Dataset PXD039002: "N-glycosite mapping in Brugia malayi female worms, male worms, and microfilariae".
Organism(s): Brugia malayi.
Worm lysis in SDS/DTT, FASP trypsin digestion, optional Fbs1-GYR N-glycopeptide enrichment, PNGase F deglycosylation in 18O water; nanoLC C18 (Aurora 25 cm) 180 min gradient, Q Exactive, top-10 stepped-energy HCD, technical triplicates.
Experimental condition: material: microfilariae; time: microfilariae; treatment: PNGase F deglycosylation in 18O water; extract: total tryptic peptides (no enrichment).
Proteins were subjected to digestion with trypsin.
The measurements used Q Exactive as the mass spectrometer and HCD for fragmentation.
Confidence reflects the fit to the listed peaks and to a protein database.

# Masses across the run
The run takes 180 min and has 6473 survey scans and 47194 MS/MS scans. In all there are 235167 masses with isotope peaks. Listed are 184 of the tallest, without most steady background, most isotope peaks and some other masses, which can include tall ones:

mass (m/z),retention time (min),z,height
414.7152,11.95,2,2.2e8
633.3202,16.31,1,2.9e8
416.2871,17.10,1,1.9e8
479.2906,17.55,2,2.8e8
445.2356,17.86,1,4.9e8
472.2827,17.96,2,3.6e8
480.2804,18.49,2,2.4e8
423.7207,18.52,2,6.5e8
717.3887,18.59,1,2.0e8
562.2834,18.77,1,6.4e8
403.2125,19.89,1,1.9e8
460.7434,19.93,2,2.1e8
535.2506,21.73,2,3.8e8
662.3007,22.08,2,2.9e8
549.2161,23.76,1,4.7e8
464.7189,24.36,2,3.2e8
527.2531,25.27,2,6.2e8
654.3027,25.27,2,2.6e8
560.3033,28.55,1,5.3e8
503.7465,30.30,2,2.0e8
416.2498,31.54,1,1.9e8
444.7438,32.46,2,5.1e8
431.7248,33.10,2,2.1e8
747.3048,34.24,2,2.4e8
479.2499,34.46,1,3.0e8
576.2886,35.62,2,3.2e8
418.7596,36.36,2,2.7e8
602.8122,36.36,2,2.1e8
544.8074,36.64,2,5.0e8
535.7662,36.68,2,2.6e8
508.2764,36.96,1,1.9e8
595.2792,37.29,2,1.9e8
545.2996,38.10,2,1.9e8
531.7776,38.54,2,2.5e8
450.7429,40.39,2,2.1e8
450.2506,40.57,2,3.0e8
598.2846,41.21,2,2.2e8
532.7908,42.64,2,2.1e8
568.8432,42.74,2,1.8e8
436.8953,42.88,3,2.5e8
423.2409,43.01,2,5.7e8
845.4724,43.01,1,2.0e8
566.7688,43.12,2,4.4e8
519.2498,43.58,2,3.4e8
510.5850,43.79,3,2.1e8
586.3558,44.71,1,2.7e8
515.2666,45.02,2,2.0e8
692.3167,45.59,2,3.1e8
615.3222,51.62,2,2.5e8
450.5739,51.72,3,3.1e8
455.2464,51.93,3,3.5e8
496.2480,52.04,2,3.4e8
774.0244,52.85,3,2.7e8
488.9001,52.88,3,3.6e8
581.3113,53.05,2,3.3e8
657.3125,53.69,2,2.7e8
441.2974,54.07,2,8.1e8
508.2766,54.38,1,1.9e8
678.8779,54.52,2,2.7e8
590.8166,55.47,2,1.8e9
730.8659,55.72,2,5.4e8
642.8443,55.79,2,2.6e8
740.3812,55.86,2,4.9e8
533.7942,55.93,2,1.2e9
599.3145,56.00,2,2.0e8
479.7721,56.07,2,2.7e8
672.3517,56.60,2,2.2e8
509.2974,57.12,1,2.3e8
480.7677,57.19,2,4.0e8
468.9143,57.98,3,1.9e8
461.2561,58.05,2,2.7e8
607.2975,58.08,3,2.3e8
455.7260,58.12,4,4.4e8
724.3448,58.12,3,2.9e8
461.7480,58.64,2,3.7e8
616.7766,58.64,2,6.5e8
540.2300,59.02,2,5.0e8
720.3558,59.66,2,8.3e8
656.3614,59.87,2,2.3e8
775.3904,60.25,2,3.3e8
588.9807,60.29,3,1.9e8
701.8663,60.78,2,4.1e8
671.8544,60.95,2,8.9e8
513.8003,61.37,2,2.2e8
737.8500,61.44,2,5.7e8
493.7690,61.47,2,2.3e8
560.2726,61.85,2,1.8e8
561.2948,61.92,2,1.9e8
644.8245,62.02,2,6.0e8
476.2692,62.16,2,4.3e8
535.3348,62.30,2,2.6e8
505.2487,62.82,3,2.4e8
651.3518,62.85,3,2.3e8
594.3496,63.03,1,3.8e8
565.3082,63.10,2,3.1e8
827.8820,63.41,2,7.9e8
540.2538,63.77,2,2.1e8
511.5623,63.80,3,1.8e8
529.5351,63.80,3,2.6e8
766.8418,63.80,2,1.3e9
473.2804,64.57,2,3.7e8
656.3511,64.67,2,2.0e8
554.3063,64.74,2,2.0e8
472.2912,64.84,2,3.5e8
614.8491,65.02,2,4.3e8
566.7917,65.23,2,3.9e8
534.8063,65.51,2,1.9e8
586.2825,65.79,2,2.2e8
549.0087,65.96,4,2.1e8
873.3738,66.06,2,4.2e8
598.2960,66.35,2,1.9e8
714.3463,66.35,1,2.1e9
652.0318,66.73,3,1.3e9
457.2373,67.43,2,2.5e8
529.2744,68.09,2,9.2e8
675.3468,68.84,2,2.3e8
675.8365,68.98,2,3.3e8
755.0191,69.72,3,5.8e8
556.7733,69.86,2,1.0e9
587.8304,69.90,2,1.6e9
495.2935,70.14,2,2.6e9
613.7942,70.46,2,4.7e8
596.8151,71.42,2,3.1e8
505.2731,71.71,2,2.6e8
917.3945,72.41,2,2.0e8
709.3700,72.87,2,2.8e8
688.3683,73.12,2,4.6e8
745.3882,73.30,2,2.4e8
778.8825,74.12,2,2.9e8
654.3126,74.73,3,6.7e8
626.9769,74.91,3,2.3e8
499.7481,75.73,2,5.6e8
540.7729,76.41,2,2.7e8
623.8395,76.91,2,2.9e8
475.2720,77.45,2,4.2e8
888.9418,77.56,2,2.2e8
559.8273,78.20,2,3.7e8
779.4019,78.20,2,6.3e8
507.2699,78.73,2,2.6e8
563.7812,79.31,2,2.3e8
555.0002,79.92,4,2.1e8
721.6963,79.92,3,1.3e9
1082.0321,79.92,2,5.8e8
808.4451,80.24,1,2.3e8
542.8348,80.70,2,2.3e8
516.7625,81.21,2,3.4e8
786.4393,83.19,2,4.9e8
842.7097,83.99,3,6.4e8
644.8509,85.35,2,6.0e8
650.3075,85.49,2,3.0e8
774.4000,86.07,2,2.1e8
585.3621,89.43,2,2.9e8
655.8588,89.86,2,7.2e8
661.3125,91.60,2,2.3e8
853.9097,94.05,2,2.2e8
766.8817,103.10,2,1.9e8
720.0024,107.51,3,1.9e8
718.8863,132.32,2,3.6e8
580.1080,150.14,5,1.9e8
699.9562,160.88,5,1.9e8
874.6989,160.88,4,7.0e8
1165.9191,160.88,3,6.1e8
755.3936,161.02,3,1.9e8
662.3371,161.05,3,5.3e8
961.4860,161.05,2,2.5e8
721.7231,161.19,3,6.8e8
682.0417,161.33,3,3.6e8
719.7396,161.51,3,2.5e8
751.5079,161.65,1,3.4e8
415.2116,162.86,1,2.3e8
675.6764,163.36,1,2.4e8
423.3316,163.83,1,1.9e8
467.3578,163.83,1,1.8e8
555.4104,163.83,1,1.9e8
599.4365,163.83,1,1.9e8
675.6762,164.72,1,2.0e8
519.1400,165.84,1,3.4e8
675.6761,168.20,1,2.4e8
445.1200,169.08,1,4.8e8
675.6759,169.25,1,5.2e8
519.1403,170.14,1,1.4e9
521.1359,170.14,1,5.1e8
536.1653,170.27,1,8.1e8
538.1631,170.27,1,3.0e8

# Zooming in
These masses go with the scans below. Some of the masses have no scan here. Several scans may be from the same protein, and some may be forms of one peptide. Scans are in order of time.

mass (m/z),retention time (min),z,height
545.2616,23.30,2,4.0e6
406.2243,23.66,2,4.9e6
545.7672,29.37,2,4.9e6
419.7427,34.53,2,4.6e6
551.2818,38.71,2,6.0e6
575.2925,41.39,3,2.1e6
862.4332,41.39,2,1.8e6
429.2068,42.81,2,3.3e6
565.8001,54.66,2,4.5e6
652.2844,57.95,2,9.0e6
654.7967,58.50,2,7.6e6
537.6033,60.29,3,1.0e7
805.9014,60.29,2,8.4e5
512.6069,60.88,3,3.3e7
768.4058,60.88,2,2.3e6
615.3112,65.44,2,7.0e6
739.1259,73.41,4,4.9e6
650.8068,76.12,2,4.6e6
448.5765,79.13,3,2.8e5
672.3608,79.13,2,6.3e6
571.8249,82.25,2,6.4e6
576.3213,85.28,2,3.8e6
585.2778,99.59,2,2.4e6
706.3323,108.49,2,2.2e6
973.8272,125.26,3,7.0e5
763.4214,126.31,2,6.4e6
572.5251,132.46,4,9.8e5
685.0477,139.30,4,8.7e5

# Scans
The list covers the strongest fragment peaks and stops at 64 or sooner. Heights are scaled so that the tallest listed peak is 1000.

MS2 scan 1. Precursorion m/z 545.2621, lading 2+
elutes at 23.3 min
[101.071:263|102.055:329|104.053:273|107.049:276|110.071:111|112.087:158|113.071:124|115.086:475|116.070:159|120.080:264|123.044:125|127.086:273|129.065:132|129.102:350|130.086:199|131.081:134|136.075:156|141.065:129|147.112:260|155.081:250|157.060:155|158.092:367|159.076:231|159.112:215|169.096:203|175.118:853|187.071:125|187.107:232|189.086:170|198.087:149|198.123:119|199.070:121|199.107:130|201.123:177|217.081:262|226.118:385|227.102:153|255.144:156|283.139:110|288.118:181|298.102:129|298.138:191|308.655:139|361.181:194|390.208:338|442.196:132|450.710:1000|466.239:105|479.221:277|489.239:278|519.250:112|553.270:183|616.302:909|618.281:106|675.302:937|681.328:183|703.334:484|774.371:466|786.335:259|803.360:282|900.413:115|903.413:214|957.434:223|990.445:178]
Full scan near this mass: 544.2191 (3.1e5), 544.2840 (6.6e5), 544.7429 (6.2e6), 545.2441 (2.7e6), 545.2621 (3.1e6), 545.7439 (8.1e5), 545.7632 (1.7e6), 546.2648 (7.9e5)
Matched peaks:
- 175.12: y1+
- 390.21: y4+
- 519.25: y5+
- 616.30: y6+
- 308.66: y6++
- 703.33: y7+
- 774.37: y8+
- 903.41: y9+
- 990.45: y10+
- 187.11: b2+
- 158.09: y1-NH3+
- 169.10: b2-H2O+
- 298.14: b3-H2O+
- 159.11: a2+
- 288.12: int(SEA)
- 102.06: Imm-E
- 112.09: Imm-R-NH3
Best match: VSEASPEGSAR [99%]
From: Fibronectin type III domain containing protein (Bm4801, A0A7I4KJM1)
Probably co-isolated: MGPQGEQGER, charge 2, m/z 544.74; its peaks: y3+ 361.18, y4+ 489.24, y5+ 618.28, y6+ 675.30, y7+ 803.36, y8+ 900.41, y9+ 957.43

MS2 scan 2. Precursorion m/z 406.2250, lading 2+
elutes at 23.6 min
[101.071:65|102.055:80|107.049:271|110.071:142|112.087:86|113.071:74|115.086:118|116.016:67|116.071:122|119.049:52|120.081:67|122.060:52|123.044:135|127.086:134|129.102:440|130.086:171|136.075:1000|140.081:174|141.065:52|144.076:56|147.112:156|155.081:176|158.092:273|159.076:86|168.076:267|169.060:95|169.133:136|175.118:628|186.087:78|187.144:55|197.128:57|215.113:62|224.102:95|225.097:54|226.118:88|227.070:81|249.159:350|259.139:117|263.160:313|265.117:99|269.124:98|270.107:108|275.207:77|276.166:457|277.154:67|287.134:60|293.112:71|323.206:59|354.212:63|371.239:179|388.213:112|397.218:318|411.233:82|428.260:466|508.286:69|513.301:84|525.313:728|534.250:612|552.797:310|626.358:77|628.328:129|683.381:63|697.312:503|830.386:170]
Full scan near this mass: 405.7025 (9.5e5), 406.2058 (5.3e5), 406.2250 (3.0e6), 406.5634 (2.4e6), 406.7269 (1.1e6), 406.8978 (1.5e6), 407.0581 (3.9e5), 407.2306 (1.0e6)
Matched peaks:
- 175.12: y1+
- 371.24: y3+
- 428.26: y4+
- 525.31: y5+
- 263.16: y5++
- 626.36: y6+
- 683.38: y7+
- 186.09: b2+
- 287.13: b3+
- 354.21: y3-NH3+
- 411.23: y4-NH3+
- 508.29: y5-NH3+
- 168.08: b2-H2O+
- 169.06: b2-NH3+
- 269.12: b3-H2O+
- 270.11: b3-NH3+
- 101.07: a1+
- 158.09: a2+
- 259.14: a3+
- 397.22: precursor-H2O++
- 112.09: Imm-R-NH3
Best match: QGTPGPVR [99%]
From: Fibronectin type III domain containing protein (Bm4801, A0A7I4KJM1)

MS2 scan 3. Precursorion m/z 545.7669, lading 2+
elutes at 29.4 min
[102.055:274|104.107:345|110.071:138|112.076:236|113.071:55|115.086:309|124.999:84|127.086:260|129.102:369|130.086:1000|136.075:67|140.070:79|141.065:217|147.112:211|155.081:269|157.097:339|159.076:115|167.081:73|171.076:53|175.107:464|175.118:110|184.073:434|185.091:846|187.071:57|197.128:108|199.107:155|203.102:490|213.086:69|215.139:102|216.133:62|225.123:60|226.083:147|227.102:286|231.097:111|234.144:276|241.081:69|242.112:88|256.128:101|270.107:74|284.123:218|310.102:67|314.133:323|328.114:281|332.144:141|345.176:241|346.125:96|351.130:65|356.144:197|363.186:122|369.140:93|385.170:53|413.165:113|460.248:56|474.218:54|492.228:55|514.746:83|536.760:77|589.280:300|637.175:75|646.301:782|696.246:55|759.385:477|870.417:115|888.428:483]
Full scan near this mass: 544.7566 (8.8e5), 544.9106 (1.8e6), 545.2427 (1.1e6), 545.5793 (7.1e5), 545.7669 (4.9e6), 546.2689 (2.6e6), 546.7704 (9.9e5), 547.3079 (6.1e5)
Matched peaks:
- 147.11: y1+
- 234.14: y2+
- 363.19: y3+
- 492.23: y4+
- 589.28: y5+
- 646.30: y6+
- 759.39: y7+
- 888.43: y8+
- 203.10: b2+
- 332.14: b3+
- 129.10: y1-H2O+
- 130.09: y1-NH3+
- 216.13: y2-H2O+
- 345.18: y3-H2O+
- 474.22: y4-H2O+
- 870.42: y8-H2O+
- 185.09: b2-H2O+
- 314.13: b3-H2O+
- 175.11: a2+
- 536.76: precursor-H2O++
- 127.09: int(GP-CO)
- 155.08: int(GP)
- 199.11: int(PE-CO)
- 213.09: int(TE-H2O)
- 227.10: int(PE)
- 231.10: int(TE)
- 284.12: int(GPE)
- 328.11: int(EES-H2O)
- 346.13: int(EES)
- 356.14: int(PEE)
- 413.17: int(GPEE)
- 102.06: Imm-E
Best match: TTELGPEESK [99%]
From: Fibronectin type III domain containing protein (Bm4801, A0A7I4KJM1)

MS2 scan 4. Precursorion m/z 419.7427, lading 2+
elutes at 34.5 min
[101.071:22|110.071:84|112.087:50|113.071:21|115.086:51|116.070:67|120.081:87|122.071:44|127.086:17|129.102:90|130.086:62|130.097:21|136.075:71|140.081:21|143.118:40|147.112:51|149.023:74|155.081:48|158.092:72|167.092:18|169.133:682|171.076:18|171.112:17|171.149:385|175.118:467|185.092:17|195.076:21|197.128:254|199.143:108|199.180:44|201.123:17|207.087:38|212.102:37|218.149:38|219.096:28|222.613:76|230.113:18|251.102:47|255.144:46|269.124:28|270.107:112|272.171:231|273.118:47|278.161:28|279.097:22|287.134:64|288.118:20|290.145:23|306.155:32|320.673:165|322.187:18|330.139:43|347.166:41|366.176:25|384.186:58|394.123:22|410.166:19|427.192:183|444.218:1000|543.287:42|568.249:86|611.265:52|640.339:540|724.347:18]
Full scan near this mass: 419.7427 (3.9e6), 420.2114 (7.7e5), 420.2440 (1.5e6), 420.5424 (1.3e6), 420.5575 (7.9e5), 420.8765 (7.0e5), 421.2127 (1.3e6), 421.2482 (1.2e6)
Matched peaks:
- 175.12: y1+
- 290.15: y2+
- 347.17: y3+
- 444.22: y4+
- 222.61: y4++
- 543.29: y5+
- 640.34: y6+
- 320.67: y6++
- 199.14: b2+
- 158.09: y1-NH3+
- 273.12: y2-NH3+
- 330.14: y3-NH3+
- 427.19: y4-NH3+
- 171.15: a2+
- 127.09: int(PG-CO)
- 155.08: int(PG)
- 169.13: int(VP-CO)
- 197.13: int(VP)
- 270.11: int(PGD)
- 112.09: Imm-R-NH3
Best match: VVPVPGDR [99%]
From: Fibronectin type III domain containing protein (Bm4801, A0A7I4KJM1)

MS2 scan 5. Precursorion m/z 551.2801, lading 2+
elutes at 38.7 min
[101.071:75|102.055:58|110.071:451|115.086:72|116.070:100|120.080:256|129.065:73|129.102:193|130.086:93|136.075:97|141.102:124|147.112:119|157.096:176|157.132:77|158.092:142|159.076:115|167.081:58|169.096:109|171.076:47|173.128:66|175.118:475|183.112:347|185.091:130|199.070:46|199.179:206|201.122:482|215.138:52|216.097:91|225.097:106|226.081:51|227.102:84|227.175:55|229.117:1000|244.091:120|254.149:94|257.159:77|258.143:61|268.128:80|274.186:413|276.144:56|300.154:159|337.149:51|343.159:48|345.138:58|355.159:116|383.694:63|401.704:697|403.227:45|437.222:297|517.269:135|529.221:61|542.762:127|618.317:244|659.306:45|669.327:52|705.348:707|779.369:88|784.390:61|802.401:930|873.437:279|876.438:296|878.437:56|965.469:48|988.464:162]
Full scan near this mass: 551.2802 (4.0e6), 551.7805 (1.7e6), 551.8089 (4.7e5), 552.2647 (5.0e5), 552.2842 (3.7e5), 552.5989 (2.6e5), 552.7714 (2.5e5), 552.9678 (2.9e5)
Matched peaks:
- 175.12: y1+
- 274.19: y2+
- 403.23: y3+
- 517.27: y4+
- 618.32: y5+
- 705.35: y6+
- 802.40: y7+
- 401.70: y7++
- 873.44: y8+
- 437.22: y8++
- 988.46: y9+
- 229.12: b2+
- 300.15: b3+
- 158.09: y1-NH3+
- 257.16: y2-NH3+
- 784.39: y7-H2O+
- 201.12: a2+
- 542.76: precursor-NH3++
- 141.10: int(AP-CO)
- 157.10: int(PS-CO)
- 167.08: int(PS-H2O)
- 169.10: int(AP)
- 185.09: int(PS)
- 216.10: int(TN)
- 226.08: int(NE-H2O)
- 244.09: int(NE)
- 343.16: int(NEV)
- 345.14: int(TNE)
- 529.22: int(PSTNE)
- 102.06: Imm-E
Best match: LDAPSTNEVR [99%]
From: Fibronectin type III domain containing protein (Bm4801, A0A7I4KJM1)

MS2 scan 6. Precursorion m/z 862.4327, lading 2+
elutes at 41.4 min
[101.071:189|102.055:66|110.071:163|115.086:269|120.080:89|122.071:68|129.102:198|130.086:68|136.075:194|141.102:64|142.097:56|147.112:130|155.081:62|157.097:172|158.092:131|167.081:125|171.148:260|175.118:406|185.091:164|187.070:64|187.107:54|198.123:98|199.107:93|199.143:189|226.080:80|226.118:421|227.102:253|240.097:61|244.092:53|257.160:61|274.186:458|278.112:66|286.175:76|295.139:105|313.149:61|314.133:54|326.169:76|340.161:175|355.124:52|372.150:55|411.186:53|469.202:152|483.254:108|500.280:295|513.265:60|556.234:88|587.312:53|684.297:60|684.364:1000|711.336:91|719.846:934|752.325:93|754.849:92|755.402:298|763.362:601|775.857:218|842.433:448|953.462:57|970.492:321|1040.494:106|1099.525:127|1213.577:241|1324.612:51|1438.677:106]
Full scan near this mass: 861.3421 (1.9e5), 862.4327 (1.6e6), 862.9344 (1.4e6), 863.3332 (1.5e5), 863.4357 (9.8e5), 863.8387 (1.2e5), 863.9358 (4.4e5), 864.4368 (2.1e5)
Matched peaks:
- 175.12: y1+
- 274.19: y2+
- 500.28: y4+
- 587.31: y5+
- 684.36: y6+
- 755.40: y7+
- 842.43: y8+
- 970.49: y9+
- 1099.53: y10+
- 1213.58: y11+
- 1438.68: y13+
- 719.85: y13++
- 763.36: y14++
- 199.14: b2+
- 286.18: b3+
- 1040.49: b10+
- 158.09: y1-NH3+
- 257.16: y2-NH3+
- 483.25: y4-NH3+
- 953.46: y9-NH3+
- 1324.61: y12-NH3+
- 711.34: y13-NH3++
- 754.85: y14-NH3++
- 171.15: a2+
- 157.10: int(SP-CO)
- 167.08: int(SP-H2O)
- 185.09: int(SP)
- 187.11: int(VS)
- 198.12: int(PQ-CO)
- 199.11: int(PE-CO)
- 226.08: int(NE-H2O)
- 226.12: int(PQ)
- 227.10: int(PE)
- 244.09: int(NE)
- 295.14: int(SPQ-H2O)
- 313.15: int(SPQ)
- 314.13: int(SPE)
- 326.17: int(PEV)
- 340.16: int(PQN)
- 372.15: int(QNE)
- 411.19: int(PSPE)
- 469.20: int(PQNE)
- 101.07: Imm-Q
- 102.06: Imm-E
Best match: VVSPQNEQSAPSPEVR [99%]
From: Fibronectin type III domain containing protein (Bm4801, A0A7I4KJM1)

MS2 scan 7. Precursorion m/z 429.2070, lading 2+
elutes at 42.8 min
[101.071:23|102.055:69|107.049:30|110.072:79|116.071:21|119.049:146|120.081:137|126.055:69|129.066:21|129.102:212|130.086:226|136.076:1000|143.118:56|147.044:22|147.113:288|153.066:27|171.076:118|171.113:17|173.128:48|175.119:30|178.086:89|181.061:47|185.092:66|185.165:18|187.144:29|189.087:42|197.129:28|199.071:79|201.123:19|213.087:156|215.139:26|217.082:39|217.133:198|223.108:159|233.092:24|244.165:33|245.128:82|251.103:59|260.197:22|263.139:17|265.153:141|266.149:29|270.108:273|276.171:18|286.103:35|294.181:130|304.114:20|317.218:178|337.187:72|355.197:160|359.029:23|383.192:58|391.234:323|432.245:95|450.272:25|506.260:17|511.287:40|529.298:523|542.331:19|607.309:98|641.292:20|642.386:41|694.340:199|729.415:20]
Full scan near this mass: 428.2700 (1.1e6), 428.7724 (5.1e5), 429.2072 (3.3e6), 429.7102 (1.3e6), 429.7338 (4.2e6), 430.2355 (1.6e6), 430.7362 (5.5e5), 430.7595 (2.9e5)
Matched peaks:
- 147.11: y1+
- 294.18: y2+
- 391.23: y3+
- 506.26: y4+
- 607.31: y5+
- 694.34: y6+
- 251.10: b2+
- 129.10: y1-H2O+
- 130.09: y1-NH3+
- 276.17: y2-H2O+
- 233.09: b2-H2O+
- 223.11: a2+
- 171.08: int(ST-H2O)
- 185.09: int(DP-CO)
- 189.09: int(ST)
- 199.07: int(TD-H2O)
- 213.09: int(DP)
- 217.08: int(TD)
- 217.13: int(PF-CO)
- 245.13: int(PF)
- 286.10: int(STD-H2O)
- 304.11: int(STD)
- 120.08: Imm-F
- 136.08: Imm-Y
Best match: YSTDPFK [99%]
From: Fibronectin type III domain containing protein (Bm4801, A0A7I4KJM1)

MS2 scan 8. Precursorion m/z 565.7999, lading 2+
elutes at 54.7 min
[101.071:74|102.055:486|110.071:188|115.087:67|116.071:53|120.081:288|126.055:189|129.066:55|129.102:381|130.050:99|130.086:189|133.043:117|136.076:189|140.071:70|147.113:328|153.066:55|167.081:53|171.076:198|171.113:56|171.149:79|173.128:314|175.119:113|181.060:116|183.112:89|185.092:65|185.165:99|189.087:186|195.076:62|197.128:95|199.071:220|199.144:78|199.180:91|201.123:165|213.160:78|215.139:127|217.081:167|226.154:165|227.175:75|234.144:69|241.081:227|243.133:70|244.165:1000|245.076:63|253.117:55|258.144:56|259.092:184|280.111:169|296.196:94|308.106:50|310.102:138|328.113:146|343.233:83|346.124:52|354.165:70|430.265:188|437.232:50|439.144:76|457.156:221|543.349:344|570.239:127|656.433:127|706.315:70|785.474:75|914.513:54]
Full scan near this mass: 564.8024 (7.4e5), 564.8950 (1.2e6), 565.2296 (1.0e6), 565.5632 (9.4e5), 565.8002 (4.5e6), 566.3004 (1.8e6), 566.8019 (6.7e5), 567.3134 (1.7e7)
Matched peaks:
- 147.11: y1+
- 244.17: y2+
- 343.23: y3+
- 430.27: y4+
- 543.35: y5+
- 656.43: y6+
- 785.47: y7+
- 914.51: y8+
- 217.08: b2+
- 346.12: b3+
- 129.10: y1-H2O+
- 130.09: y1-NH3+
- 226.15: y2-H2O+
- 199.07: b2-H2O+
- 328.11: b3-H2O+
- 457.16: b4-H2O+
- 570.24: b5-H2O+
- 102.06: a1+
- 189.09: a2+
- 173.13: int(LS-CO)
- 183.11: int(LS-H2O)
- 197.13: int(VP)
- 199.18: int(IL-CO)
- 201.12: int(LS)
- 215.14: int(EI-CO)
- 227.18: int(IL)
- 241.08: int(EE-H2O)
- 243.13: int(EI)
- 259.09: int(EE)
Best match: ESEEILSVPK [99%]
From: Bm9047 (Bm9047, A0A0K0JXX0)

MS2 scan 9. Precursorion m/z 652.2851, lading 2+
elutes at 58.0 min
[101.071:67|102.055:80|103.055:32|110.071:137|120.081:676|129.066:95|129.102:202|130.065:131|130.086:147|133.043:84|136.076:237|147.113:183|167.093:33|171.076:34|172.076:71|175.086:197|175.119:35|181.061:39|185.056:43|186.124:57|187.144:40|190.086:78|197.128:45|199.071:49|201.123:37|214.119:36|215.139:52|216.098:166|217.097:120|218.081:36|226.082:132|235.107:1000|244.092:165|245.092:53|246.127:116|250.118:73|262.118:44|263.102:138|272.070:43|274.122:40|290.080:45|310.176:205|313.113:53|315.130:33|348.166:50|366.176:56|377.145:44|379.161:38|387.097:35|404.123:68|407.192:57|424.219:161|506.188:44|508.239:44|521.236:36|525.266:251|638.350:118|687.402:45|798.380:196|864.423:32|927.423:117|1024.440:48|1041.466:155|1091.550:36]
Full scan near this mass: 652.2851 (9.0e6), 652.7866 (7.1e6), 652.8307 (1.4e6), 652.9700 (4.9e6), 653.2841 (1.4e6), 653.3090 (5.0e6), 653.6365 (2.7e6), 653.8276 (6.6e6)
Matched peaks:
- 147.11: y1+
- 310.18: y2+
- 424.22: y3+
- 525.27: y4+
- 638.35: y5+
- 798.38: y6+
- 927.42: y7+
- 1041.47: y8+
- 521.24: y8++
- 263.10: b2+
- 377.15: b3+
- 506.19: b4+
- 129.10: y1-H2O+
- 130.09: y1-NH3+
- 407.19: y3-NH3+
- 508.24: y4-NH3+
- 1024.44: y8-NH3+
- 245.09: b2-H2O+
- 235.11: a2+
- 187.14: int(IT-CO)
- 197.13: int(IT-H2O)
- 215.14: int(IT)
- 216.10: int(TN)
- 226.08: int(NE-H2O)
- 244.09: int(NE)
- 246.13: int(C[Carbamidomethyl]I-CO)
- 262.12: int(FN)
- 272.07: int(EC[Carbamidomethyl]-H2O)
- 274.12: int(C[Carbamidomethyl]I)
- 290.08: int(EC[Carbamidomethyl])
- 379.16: int(TNY)
- 404.12: int(NEC[Carbamidomethyl])
- 102.06: Imm-E
- 120.08: Imm-F
- 133.04: Imm-C(cam)
- 136.08: Imm-Y
Best match: DFNEC[Carbamidomethyl]ITNYK [99%]
From: BMA-NDUF-5 (Bma-nduf-5, A0A0K0JPN4)

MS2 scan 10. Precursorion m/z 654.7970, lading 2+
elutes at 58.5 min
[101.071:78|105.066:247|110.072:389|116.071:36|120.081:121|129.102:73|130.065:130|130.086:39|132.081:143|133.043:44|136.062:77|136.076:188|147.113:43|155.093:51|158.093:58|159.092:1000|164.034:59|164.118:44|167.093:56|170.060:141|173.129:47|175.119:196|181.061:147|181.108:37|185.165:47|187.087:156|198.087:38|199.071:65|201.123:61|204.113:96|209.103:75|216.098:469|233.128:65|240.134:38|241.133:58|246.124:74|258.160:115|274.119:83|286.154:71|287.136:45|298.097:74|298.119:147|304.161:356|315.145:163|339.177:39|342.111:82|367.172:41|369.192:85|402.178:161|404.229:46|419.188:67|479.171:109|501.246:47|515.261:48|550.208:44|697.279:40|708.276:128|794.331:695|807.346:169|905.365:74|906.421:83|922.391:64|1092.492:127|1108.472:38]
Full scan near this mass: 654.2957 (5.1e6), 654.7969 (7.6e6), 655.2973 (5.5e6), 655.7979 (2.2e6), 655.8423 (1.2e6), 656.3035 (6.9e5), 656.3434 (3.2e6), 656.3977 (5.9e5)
Matched peaks:
- 175.12: y1+
- 304.16: y2+
- 419.19: y3+
- 697.28: y5+
- 794.33: y6+
- 922.39: y7+
- 1108.47: y8+
- 201.12: b2+
- 515.26: b4+
- 158.09: y1-NH3+
- 286.15: y2-H2O+
- 287.14: y2-NH3+
- 905.37: y7-NH3+
- 369.19: b3-H2O+
- 173.13: a2+
- 402.18: int(SWQ)
- 101.07: Imm-Q
- 136.08: Imm-Y
- 159.09: Imm-W
Best match: ISWQPYDDER [99%]
From: Fibronectin type III domain containing protein (Bm4801, A0A7I4KJM1)

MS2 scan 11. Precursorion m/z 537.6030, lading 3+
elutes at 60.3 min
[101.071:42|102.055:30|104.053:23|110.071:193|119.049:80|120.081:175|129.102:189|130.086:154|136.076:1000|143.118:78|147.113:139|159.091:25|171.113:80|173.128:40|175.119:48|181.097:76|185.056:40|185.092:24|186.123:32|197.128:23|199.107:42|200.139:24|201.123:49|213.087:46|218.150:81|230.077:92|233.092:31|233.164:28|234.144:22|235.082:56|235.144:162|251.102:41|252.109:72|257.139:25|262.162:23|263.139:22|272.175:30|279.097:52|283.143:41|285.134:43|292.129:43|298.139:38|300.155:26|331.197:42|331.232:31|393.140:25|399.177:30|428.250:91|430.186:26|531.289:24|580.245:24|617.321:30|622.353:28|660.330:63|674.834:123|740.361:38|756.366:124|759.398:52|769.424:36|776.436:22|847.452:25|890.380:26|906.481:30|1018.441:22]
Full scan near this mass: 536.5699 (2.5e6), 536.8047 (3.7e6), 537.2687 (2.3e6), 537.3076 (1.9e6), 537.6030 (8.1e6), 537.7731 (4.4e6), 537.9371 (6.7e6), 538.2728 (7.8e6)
Matched peaks:
- 147.11: y1+
- 218.15: y2+
- 331.23: y3+
- 622.35: y5+
- 769.42: y6+
- 906.48: y7+
- 617.32: y10++
- 674.83: y11++
- 756.37: y12++
- 263.14: b2+
- 129.10: y1-H2O+
- 130.09: y1-NH3+
- 200.14: y2-H2O+
- 201.12: y2-NH3+
- 235.14: a2+
- 230.08: int(DN)
- 251.10: int(YD-CO)
- 252.11: int(NH)
- 257.14: int(HF-CO)
- 279.10: int(YD)
- 285.13: int(HF)
- 292.13: int(YQ)
- 393.14: int(YDN)
- 399.18: int(NHF)
- 101.07: Imm-Q
- 110.07: Imm-H
- 120.08: Imm-F
- 136.08: Imm-Y
Best match: VYDNVNHFYQLAK [99%]
From: Bm3968, isoform b (Bm3968, A0A158PZD5)

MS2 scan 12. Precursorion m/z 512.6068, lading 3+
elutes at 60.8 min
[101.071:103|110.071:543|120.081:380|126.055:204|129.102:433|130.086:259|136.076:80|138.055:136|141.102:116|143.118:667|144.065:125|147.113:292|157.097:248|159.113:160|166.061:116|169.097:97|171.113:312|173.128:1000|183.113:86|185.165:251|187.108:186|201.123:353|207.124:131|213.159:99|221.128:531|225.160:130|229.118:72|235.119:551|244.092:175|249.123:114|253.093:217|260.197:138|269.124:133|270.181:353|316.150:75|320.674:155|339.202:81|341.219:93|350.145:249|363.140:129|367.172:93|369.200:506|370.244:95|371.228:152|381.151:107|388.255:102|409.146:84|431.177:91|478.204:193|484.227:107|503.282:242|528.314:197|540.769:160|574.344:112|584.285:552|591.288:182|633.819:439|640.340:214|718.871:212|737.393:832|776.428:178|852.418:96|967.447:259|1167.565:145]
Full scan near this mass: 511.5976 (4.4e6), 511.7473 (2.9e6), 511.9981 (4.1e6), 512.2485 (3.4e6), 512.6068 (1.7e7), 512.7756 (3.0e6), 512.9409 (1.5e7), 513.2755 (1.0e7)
Matched peaks:
- 147.11: y1+
- 260.20: y2+
- 388.26: y3+
- 503.28: y4+
- 640.34: y5+
- 320.67: y5++
- 737.39: y6+
- 369.20: y6++
- 852.42: y7+
- 967.45: y8+
- 484.23: y8++
- 540.77: y9++
- 1167.57: y10+
- 584.29: y10++
- 633.82: y11++
- 718.87: y13++
- 157.10: b2+
- 270.18: b3+
- 130.09: y1-NH3+
- 370.24: y3-H2O+
- 371.23: y3-NH3+
- 129.10: a2+
- 143.12: int(GI-CO)
- 159.11: int(VS-CO)
- 169.10: int(VS-H2O)
- 171.11: int(GI)
- 173.13: int(SL-CO)
- 183.11: int(SL-H2O)
- 185.17: int(IV-CO)
- 187.11: int(VS)
- 201.12: int(SL)
- 207.12: int(PH-CO)
- 213.16: int(IV)
- 229.12: int(LD)
- 235.12: int(PH)
- 244.09: int(DQ)
- 253.09: int(HD)
- 316.15: int(SLD)
- 350.15: int(DPH)
- 381.15: int(HDQ)
- 431.18: int(SLDD)
- 478.20: int(PHDQ)
- 591.29: int(PHDQL)
- 101.07: Imm-Q
- 110.07: Imm-H
Best match: VGIVSLDDPHDQLK [99%]
From: Fibronectin type III domain containing protein (Bm4801, A0A7I4KJM1)

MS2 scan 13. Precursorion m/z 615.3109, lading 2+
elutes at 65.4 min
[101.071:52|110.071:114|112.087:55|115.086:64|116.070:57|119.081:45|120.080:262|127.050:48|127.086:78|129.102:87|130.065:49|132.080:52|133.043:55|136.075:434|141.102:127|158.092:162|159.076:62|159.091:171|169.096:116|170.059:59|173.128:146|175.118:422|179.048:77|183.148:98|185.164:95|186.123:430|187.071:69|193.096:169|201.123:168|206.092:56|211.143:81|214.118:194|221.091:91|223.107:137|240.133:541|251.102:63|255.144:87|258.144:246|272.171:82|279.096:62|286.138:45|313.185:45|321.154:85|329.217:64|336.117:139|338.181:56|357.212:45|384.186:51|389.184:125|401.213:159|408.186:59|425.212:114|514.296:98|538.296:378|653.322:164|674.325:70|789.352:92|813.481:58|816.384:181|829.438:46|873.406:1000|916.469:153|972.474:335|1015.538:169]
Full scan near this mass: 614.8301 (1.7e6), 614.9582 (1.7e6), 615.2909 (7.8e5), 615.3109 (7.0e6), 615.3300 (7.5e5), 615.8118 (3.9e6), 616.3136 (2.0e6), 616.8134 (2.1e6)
Matched peaks:
- 175.12: y1+
- 338.18: y2+
- 425.21: y3+
- 538.30: y4+
- 653.32: y5+
- 816.38: y6+
- 873.41: y7+
- 972.47: y8+
- 258.14: b3+
- 357.21: b4+
- 158.09: y1-NH3+
- 321.15: y2-NH3+
- 408.19: y3-NH3+
- 127.05: b2-H2O+
- 240.13: b3-H2O+
- 329.22: a4+
- 173.13: int(SI-CO)
- 193.10: int(GY-CO)
- 201.12: int(SI)
- 221.09: int(GY)
- 223.11: int(SY-CO)
- 251.10: int(SY)
- 279.10: int(YD)
- 336.12: int(GYD)
- 112.09: Imm-R-NH3
- 136.08: Imm-Y
Best match: GSIVGYDISYR [99%]
From: Fibronectin type III domain containing protein (Bm4801, A0A7I4KJM1)

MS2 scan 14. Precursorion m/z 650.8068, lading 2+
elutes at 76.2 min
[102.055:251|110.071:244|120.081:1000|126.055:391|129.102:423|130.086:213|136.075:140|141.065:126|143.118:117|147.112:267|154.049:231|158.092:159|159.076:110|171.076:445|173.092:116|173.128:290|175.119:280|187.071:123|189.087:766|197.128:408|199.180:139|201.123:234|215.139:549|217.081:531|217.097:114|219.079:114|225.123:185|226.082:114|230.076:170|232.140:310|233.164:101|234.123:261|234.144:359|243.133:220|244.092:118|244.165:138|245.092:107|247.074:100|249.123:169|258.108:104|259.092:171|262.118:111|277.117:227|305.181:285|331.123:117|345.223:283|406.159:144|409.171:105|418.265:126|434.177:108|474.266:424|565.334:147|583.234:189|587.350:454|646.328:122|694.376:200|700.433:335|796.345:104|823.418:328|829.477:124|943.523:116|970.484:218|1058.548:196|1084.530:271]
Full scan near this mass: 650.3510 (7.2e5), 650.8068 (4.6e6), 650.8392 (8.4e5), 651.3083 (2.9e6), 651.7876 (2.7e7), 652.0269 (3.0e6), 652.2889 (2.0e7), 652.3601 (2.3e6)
Matched peaks:
- 147.11: y1+
- 234.14: y2+
- 305.18: y3+
- 418.27: y4+
- 565.33: y5+
- 694.38: y6+
- 823.42: y7+
- 970.48: y8+
- 1084.53: y9+
- 217.08: b2+
- 331.12: b3+
- 129.10: y1-H2O+
- 130.09: y1-NH3+
- 189.09: a2+
- 406.16: int(FEE)
- 102.06: Imm-E
- 120.08: Imm-F
Best match: SENFEEFLASK [99%]
From: Bm3963, isoform a (Bm3963, A0A0I9R2V8)
Probably co-isolated: ELDNELIEIGR, charge 2, m/z 650.84; its peaks: y1+ 175.12, y2+ 232.14, b2+ 243.13, y3+ 345.22, y4+ 474.27, y5+ 587.35, y6+ 700.43, y7+ 829.48, y8+ 943.52, y9+ 1058.55

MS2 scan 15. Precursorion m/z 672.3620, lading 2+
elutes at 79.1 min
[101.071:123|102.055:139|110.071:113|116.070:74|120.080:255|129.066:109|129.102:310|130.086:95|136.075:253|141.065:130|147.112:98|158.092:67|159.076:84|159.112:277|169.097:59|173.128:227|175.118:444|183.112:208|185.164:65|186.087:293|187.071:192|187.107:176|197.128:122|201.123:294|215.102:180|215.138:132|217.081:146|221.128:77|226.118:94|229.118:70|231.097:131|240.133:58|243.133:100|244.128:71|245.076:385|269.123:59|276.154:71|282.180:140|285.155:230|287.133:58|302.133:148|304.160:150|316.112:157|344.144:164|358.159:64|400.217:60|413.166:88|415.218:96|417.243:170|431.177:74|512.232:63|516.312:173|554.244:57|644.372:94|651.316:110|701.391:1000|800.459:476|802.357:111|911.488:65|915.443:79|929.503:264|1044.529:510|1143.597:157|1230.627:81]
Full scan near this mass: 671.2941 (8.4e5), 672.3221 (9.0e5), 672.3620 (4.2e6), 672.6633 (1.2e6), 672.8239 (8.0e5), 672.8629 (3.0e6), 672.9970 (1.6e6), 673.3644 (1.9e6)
Matched peaks:
- 175.12: y1+
- 304.16: y2+
- 417.24: y3+
- 516.31: y4+
- 644.37: y5+
- 701.39: y6+
- 800.46: y7+
- 929.50: y8+
- 1044.53: y9+
- 1143.60: y10+
- 1230.63: y11+
- 201.12: b2+
- 415.22: b4+
- 158.09: y1-NH3+
- 287.13: y2-NH3+
- 400.22: y3-NH3+
- 911.49: y8-H2O+
- 183.11: b2-H2O+
- 282.18: b3-H2O+
- 173.13: a2+
- 159.11: int(SV-CO)
- 169.10: int(SV-H2O)
- 186.09: int(GQ)
- 187.11: int(SV)
- 215.10: int(VD)
- 215.14: int(LE-CO)
- 217.08: int(DE-CO)
- 229.12: int(EV)
- 243.13: int(LE)
- 245.08: int(DE)
- 285.16: int(VGQ)
- 302.13: int(SVD)
- 344.14: int(VDE)
- 431.18: int(SVDE)
- 101.07: Imm-Q
- 102.06: Imm-E
Best match: LSVDEVGQVLER [99%]
From: Bm9047 (Bm9047, A0A0K0JXX0)

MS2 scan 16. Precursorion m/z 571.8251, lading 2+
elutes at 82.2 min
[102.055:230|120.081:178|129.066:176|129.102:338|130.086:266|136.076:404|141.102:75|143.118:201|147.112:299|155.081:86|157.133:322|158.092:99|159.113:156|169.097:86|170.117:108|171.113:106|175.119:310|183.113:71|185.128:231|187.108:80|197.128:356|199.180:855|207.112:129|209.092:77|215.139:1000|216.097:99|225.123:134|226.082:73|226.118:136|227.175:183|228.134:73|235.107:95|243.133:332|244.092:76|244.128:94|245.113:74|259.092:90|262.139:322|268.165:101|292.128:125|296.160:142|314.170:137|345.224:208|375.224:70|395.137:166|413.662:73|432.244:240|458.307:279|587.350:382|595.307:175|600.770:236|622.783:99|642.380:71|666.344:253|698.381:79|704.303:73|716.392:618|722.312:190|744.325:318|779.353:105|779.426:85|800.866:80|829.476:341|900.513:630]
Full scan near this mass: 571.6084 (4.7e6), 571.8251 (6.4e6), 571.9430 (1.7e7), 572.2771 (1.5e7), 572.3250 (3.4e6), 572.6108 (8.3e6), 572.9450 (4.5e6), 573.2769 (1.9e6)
Matched peaks:
- 175.12: y1+
- 345.22: y3+
- 458.31: y4+
- 587.35: y5+
- 716.39: y6+
- 829.48: y7+
- 900.51: y8+
- 243.13: b2+
- 314.17: b3+
- 158.09: y1-NH3+
- 698.38: y6-H2O+
- 225.12: b2-H2O+
- 296.16: b3-H2O+
- 102.06: a1+
- 215.14: a2+
Best match: EIALEELGIR [99%]
From: Bm9047 (Bm9047, A0A0K0JXX0)

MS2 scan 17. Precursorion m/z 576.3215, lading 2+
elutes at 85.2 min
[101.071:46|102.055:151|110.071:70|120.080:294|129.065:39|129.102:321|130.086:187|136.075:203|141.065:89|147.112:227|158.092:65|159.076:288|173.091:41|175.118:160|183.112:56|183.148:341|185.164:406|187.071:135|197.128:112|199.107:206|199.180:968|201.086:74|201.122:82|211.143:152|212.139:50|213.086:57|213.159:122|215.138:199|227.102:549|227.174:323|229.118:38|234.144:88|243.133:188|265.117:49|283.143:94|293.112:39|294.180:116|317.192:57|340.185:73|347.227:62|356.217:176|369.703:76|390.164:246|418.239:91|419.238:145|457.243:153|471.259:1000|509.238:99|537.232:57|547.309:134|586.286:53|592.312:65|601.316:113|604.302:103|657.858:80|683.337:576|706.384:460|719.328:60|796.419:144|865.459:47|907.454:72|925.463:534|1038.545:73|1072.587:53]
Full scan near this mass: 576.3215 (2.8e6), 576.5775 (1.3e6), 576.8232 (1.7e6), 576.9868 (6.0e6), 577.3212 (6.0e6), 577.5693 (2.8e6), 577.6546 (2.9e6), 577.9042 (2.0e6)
Matched peaks:
- 147.11: y1+
- 294.18: y2+
- 457.24: y3+
- 586.29: y4+
- 683.34: y5+
- 796.42: y6+
- 925.46: y7+
- 1038.55: y8+
- 227.17: b2+
- 356.22: b3+
- 129.10: y1-H2O+
- 130.09: y1-NH3+
- 907.45: y7-H2O+
- 199.18: a2+
- 340.19: int(EIP)
- 390.16: int(PEY)
- 537.23: int(PEYF)
- 102.06: Imm-E
- 120.08: Imm-F
- 136.08: Imm-Y
Best match: IIEIPEYFK [99%]
From: Fibronectin type III domain containing protein (Bm4801, A0A7I4KJM1)

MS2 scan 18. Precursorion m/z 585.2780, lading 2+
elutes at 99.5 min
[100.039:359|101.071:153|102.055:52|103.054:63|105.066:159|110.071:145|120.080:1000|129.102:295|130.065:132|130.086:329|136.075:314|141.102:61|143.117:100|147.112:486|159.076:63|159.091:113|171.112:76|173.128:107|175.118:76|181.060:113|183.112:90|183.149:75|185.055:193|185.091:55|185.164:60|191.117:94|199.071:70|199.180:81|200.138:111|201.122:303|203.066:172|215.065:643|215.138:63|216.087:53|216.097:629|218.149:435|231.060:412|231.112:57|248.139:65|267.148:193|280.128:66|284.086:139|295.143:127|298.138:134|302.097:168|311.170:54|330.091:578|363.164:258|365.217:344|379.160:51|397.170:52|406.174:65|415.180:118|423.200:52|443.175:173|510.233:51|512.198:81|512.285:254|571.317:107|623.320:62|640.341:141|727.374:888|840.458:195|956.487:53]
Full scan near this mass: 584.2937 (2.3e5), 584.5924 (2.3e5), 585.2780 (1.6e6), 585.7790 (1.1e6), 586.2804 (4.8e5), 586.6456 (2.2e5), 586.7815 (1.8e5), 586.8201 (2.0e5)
Matched peaks:
- 147.11: y1+
- 218.15: y2+
- 365.22: y3+
- 512.29: y4+
- 640.34: y5+
- 727.37: y6+
- 840.46: y7+
- 100.04: b1+
- 215.07: b2+
- 330.09: b3+
- 443.18: b4+
- 129.10: y1-H2O+
- 130.09: y1-NH3+
- 200.14: y2-H2O+
- 201.12: y2-NH3+
- 623.32: y5-NH3+
- 512.20: b5-H2O+
- 302.10: a3+
- 415.18: a4+
- 203.07: int(DD-CO)
- 216.10: int(SQ)
- 231.06: int(DD)
- 267.15: int(FF-CO)
- 295.14: int(FF)
- 363.16: int(SQF)
- 423.20: int(QFF)
- 510.23: int(SQFF)
- 101.07: Imm-Q
- 120.08: Imm-F
Best match: [Acetyl]-GDDLSQFFAK [99%]
From: Bm9047 (Bm9047, A0A0K0JXX0)

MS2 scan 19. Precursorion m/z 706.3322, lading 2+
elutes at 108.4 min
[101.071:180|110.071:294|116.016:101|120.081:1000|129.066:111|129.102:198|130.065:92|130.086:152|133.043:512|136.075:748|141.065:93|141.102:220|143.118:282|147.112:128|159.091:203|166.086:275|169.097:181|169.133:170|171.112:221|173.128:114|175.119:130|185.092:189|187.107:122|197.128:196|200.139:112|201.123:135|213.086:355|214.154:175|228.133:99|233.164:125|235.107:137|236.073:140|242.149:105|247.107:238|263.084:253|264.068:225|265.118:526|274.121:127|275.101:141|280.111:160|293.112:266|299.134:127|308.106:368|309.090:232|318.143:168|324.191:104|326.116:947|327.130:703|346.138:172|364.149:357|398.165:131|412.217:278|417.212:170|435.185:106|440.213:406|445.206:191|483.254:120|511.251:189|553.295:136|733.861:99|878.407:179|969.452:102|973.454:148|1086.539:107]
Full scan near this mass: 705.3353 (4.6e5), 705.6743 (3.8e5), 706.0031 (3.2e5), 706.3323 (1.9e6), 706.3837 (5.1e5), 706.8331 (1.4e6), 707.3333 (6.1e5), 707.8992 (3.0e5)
Matched peaks:
- 166.09: y1+
- 326.12: y2+
- 878.41: y7+
- 293.11: b2+
- 364.15: b3+
- 973.45: b9+
- 1086.54: b10+
- 308.11: y2-H2O+
- 275.10: b2-H2O+
- 346.14: b3-H2O+
- 445.21: b4-H2O+
- 265.12: a2+
- 242.15: int(AVA)
- 327.13: int(PDN)
- 398.17: int(APDN)
- 440.21: int(PDNI)
- 553.30: int(PDNII)
- 120.08: Imm-F
- 133.04: Imm-C(cam)
- 136.08: Imm-Y
Best match: EYAVAPDNIIC[Carbamidomethyl]F [99%]
From: Bm3968, isoform b (Bm3968, A0A158PZD5)

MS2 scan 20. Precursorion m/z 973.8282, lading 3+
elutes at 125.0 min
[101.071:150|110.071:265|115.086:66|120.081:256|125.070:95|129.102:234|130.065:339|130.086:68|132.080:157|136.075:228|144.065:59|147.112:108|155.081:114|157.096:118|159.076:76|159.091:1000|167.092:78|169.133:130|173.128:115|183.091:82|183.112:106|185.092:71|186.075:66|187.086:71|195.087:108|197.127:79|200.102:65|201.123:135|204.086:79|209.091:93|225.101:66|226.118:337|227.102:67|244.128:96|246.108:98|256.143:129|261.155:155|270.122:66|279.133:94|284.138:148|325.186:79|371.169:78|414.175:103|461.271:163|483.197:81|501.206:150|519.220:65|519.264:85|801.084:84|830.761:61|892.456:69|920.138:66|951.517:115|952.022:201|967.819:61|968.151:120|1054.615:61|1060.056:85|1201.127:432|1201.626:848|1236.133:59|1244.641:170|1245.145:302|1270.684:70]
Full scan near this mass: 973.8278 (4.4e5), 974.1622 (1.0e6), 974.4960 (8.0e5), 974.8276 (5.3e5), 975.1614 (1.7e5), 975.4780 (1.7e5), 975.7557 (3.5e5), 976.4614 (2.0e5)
Matched peaks:
- 147.11: y1+
- 261.16: y2+
- 461.27: y4+
- 1054.62: y10+
- 1270.68: y12+
- 951.52: y18++
- 1201.13: y22++
- 1244.64: y23++
- 246.11: b3+
- 519.22: b5+
- 129.10: y1-H2O+
- 130.09: y1-NH3+
- 244.13: y2-NH3+
- 1236.13: y23-NH3++
- 414.18: b4-H2O+
- 501.21: b5-H2O+
- 967.82: precursor-H2O+++
- 968.15: precursor-NH3+++
- 325.19: int(PQV)
- 371.17: int(WSP)
- 519.26: int(PQVGH)
- 101.07: Imm-Q
- 110.07: Imm-H
- 159.09: Imm-W
- 952.02: y18++ isotope
- 1201.63: y22++ isotope
- 1245.15: y23++ isotope
Best match: SGTWSPWSEPQVGHISEGPVQVISLNK [90%]
From: Fibronectin type III domain containing protein (Bm4801, A0A7I4KJM1)

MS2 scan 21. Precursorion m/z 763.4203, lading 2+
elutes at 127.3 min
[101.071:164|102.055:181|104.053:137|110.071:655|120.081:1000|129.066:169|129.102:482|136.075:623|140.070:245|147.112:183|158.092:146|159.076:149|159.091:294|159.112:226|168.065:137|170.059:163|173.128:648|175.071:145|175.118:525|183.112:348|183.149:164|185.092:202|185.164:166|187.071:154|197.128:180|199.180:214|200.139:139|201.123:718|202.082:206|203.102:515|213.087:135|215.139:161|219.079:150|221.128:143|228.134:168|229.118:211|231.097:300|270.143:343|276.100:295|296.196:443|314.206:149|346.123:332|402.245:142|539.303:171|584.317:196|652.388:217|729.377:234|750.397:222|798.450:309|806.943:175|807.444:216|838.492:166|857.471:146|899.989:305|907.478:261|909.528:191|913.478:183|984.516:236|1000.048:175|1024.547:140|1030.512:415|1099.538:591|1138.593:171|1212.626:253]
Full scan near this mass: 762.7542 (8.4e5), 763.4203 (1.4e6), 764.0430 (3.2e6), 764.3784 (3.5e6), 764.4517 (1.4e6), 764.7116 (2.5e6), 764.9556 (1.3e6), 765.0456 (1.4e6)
Matched peaks:
- 175.12: y1+
- 584.32: y4+
- 798.45: y6+
- 913.48: y7+
- 984.52: y8+
- 1099.54: y9+
- 1212.63: y10+
- 201.12: b2+
- 314.21: b3+
- 158.09: y1-NH3+
- 183.11: b2-H2O+
- 296.20: b3-H2O+
- 173.13: a2+
- 120.08: Imm-F
- 136.08: Imm-Y
Best match: LSLLDADTLYFVR [99%]
From: Fibronectin type III domain containing protein (Bm4801, A0A7I4KJM1)
Probably co-isolated: TEDMSNLTFLNDASVLHNLR, charge 3, m/z 764.04; its peaks: b2+ 231.10, b3+ 346.12, y3+ 402.25, y4+ 539.30, y5+ 652.39, y7+ 838.49, y8+ 909.53, y9+ 1024.55, y10+ 1138.59

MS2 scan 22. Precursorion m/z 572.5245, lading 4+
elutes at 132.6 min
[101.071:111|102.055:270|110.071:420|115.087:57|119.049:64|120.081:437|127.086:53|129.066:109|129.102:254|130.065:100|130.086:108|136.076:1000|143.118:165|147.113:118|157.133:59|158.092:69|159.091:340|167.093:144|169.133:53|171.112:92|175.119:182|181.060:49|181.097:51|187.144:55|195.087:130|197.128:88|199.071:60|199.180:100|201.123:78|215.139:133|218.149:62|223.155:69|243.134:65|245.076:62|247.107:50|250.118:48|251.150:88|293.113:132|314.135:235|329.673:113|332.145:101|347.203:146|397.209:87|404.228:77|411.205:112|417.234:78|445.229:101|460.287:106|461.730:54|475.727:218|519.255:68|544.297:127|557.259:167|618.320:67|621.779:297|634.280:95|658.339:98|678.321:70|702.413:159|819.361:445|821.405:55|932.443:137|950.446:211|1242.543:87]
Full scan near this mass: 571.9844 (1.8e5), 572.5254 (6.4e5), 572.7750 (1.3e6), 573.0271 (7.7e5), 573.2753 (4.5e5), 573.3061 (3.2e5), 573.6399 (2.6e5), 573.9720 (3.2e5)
Matched peaks:
- 147.11: y1+
- 218.15: y2+
- 404.23: y3+
- 519.26: y4+
- 634.28: y5+
- 819.36: y7+
- 932.44: y8+
- 195.09: b2+
- 332.15: b3+
- 445.23: b4+
- 544.30: b5+
- 658.34: b6+
- 329.67: b6++
- 821.41: b7+
- 411.21: b7++
- 950.45: b8+
- 475.73: b8++
- 557.26: b9++
- 1242.54: b10+
- 621.78: b10++
- 678.32: b11++
- 129.10: y1-H2O+
- 130.09: y1-NH3+
- 201.12: y2-NH3+
- 314.14: b3-H2O+
- 167.09: a2+
- 417.23: a4+
- 143.12: int(LG-CO)
- 171.11: int(LG)
- 215.14: int(EI-CO)
- 223.16: int(HI-CO)
- 243.13: int(EI)
- 251.15: int(HI)
- 293.11: int(YE)
- 101.07: Imm-Q
- 102.06: Imm-E
- 110.07: Imm-H
- 136.08: Imm-Y
- 159.09: Imm-W
Best match: HGHIVNYEYEILGQDDWAK [99%]
From: Fibronectin type III domain containing protein (Bm4801, A0A7I4KJM1)

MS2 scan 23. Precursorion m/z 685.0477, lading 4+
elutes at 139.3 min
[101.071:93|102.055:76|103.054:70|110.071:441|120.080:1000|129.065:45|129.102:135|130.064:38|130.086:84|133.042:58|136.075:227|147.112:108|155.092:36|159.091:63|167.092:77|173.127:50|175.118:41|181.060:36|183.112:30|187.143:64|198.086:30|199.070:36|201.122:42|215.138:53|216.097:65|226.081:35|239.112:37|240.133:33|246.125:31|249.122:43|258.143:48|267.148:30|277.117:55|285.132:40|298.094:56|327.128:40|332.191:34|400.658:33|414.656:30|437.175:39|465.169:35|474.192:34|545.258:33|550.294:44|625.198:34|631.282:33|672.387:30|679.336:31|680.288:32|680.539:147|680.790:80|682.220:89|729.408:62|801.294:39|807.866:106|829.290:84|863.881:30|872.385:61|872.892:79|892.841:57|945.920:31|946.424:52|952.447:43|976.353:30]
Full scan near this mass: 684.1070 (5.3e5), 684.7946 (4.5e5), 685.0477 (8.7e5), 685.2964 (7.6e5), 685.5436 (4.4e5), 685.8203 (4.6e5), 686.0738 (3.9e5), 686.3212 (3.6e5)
Matched peaks:
- 147.11: y1+
- 332.19: y3+
- 240.13: y4++
- 550.29: y5+
- 679.34: y6+
- 952.45: y8+
- 545.26: y9++
- 807.87: y13++
- 872.39: y14++
- 945.92: y15++
- 129.10: y1-H2O+
- 130.09: y1-NH3+
- 258.14: y2-NH3+
- 863.88: y14-NH3++
- 226.08: b2-H2O+
- 327.13: b3-H2O+
- 465.17: b4-NH3+
- 625.20: b5-NH3+
- 682.22: b6-NH3+
- 829.29: b7-NH3+
- 414.66: b7-H2O++
- 976.35: b8-NH3+
- 101.07: a1+
- 216.10: a2+
- 680.29: precursor-H2O++++
- 680.54: precursor-NH3++++
- 239.11: int(TH)
- 249.12: int(FE-CO)
- 277.12: int(FE)
- 285.13: int(FH)
- 298.09: int(HC[Carbamidomethyl])
- 102.06: Imm-E
- 110.07: Imm-H
- 120.08: Imm-F
- 133.04: Imm-C(cam)
- 136.08: Imm-Y
- 680.79: precursor-NH3++++ isotope
- 872.89: y14++ isotope
- 946.42: y15++ isotope
Best match: QDTHC[Carbamidomethyl]GFFESQYFHC[Carbamidomethyl]LEAFGQK selected as M+1 [90%]
From: BMA-NDUF-5 (Bma-nduf-5, A0A0K0JPN4)

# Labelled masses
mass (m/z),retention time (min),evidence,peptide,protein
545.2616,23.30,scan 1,VSEASPEGSAR,Fibronectin type III domain containing protein (A0A7I4KJM1)
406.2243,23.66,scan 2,QGTPGPVR,Fibronectin type III domain containing protein (A0A7I4KJM1)
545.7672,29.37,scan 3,TTELGPEESK,Fibronectin type III domain containing protein (A0A7I4KJM1)
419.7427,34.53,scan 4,VVPVPGDR,Fibronectin type III domain containing protein (A0A7I4KJM1)
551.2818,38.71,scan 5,LDAPSTNEVR,Fibronectin type III domain containing protein (A0A7I4KJM1)
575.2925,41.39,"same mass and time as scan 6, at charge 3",VVSPQNEQSAPSPEVR,Fibronectin type III domain containing protein (A0A7I4KJM1)
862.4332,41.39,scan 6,VVSPQNEQSAPSPEVR,Fibronectin type III domain containing protein (A0A7I4KJM1)
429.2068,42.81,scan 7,YSTDPFK,Fibronectin type III domain containing protein (A0A7I4KJM1)
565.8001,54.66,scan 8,ESEEILSVPK,Bm9047 (A0A0K0JXX0)
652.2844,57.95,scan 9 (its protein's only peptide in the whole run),DFNEC[Carbamidomethyl]ITNYK,Bma-nduf-5 (rests on one peptide)
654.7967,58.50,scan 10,ISWQPYDDER,Fibronectin type III domain containing protein (A0A7I4KJM1)
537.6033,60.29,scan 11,VYDNVNHFYQLAK,"Bm3968, isoform b (A0A158PZD5)"
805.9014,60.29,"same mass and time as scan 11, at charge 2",VYDNVNHFYQLAK,"Bm3968, isoform b (A0A158PZD5)"
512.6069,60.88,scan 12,VGIVSLDDPHDQLK,Fibronectin type III domain containing protein (A0A7I4KJM1)
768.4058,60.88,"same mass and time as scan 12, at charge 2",VGIVSLDDPHDQLK,Fibronectin type III domain containing protein (A0A7I4KJM1)
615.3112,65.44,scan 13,GSIVGYDISYR,Fibronectin type III domain containing protein (A0A7I4KJM1)
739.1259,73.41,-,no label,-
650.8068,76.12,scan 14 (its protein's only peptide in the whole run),SENFEEFLASK,"Bm3963, isoform a (A0A0I9R2V8) (rests on one peptide)"
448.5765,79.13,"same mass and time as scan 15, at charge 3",LSVDEVGQVLER,Bm9047 (A0A0K0JXX0)
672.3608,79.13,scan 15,LSVDEVGQVLER,Bm9047 (A0A0K0JXX0)
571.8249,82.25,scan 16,EIALEELGIR,Bm9047 (A0A0K0JXX0)
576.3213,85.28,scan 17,IIEIPEYFK,Fibronectin type III domain containing protein (A0A7I4KJM1)
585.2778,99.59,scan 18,[Acetyl]-GDDLSQFFAK,Bm9047 (A0A0K0JXX0)
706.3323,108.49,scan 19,EYAVAPDNIIC[Carbamidomethyl]F,"Bm3968, isoform b (A0A158PZD5)"
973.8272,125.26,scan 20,SGTWSPWSEPQVGHISEGPVQVISLNK,Fibronectin type III domain containing protein (A0A7I4KJM1)
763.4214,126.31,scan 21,LSLLDADTLYFVR,Fibronectin type III domain containing protein (A0A7I4KJM1)
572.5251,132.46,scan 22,HGHIVNYEYEILGQDDWAK,Fibronectin type III domain containing protein (A0A7I4KJM1)
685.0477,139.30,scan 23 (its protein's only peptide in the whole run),QDTHC[Carbamidomethyl]GFFESQYFHC[Carbamidomethyl]LEAFGQK selected as M+1,Bma-nduf-5 (rests on one peptide)

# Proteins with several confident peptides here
- Scans 1, 2, 3, 4, 5, 6, 7, 10, 12, 13, 17, 20, 21 and 22: 14 peptides of Fibronectin type III domain containing protein (Bm4801, A0A7I4KJM1). These scans cover residues 251-260, 635-643, 1593-1619, 1786-1801, 1818-1827, 1858-1865, 1903-1910, 1934-1944, 1993-2002, 2041-2059, 2255-2268, 2310-2316, 2383-2395 and 2405-2415 of its 4420 residues.
- Scans 8, 15, 16 and 18: 4 peptides of Bm9047 (Bm9047, A0A0K0JXX0). These scans cover residues 2-11, 25-36, 80-89 and 122-131 of its 274 residues.
- Scans 9 and 23: 2 peptides of BMA-NDUF-5 (Bma-nduf-5, A0A0K0JPN4). These scans cover residues 36-57 and 69-78 of its 125 residues.
- Scans 11 and 19: 2 peptides of Bm3968, isoform b (Bm3968, A0A158PZD5). These scans cover residues 86-97 and 118-130 of its 377 residues.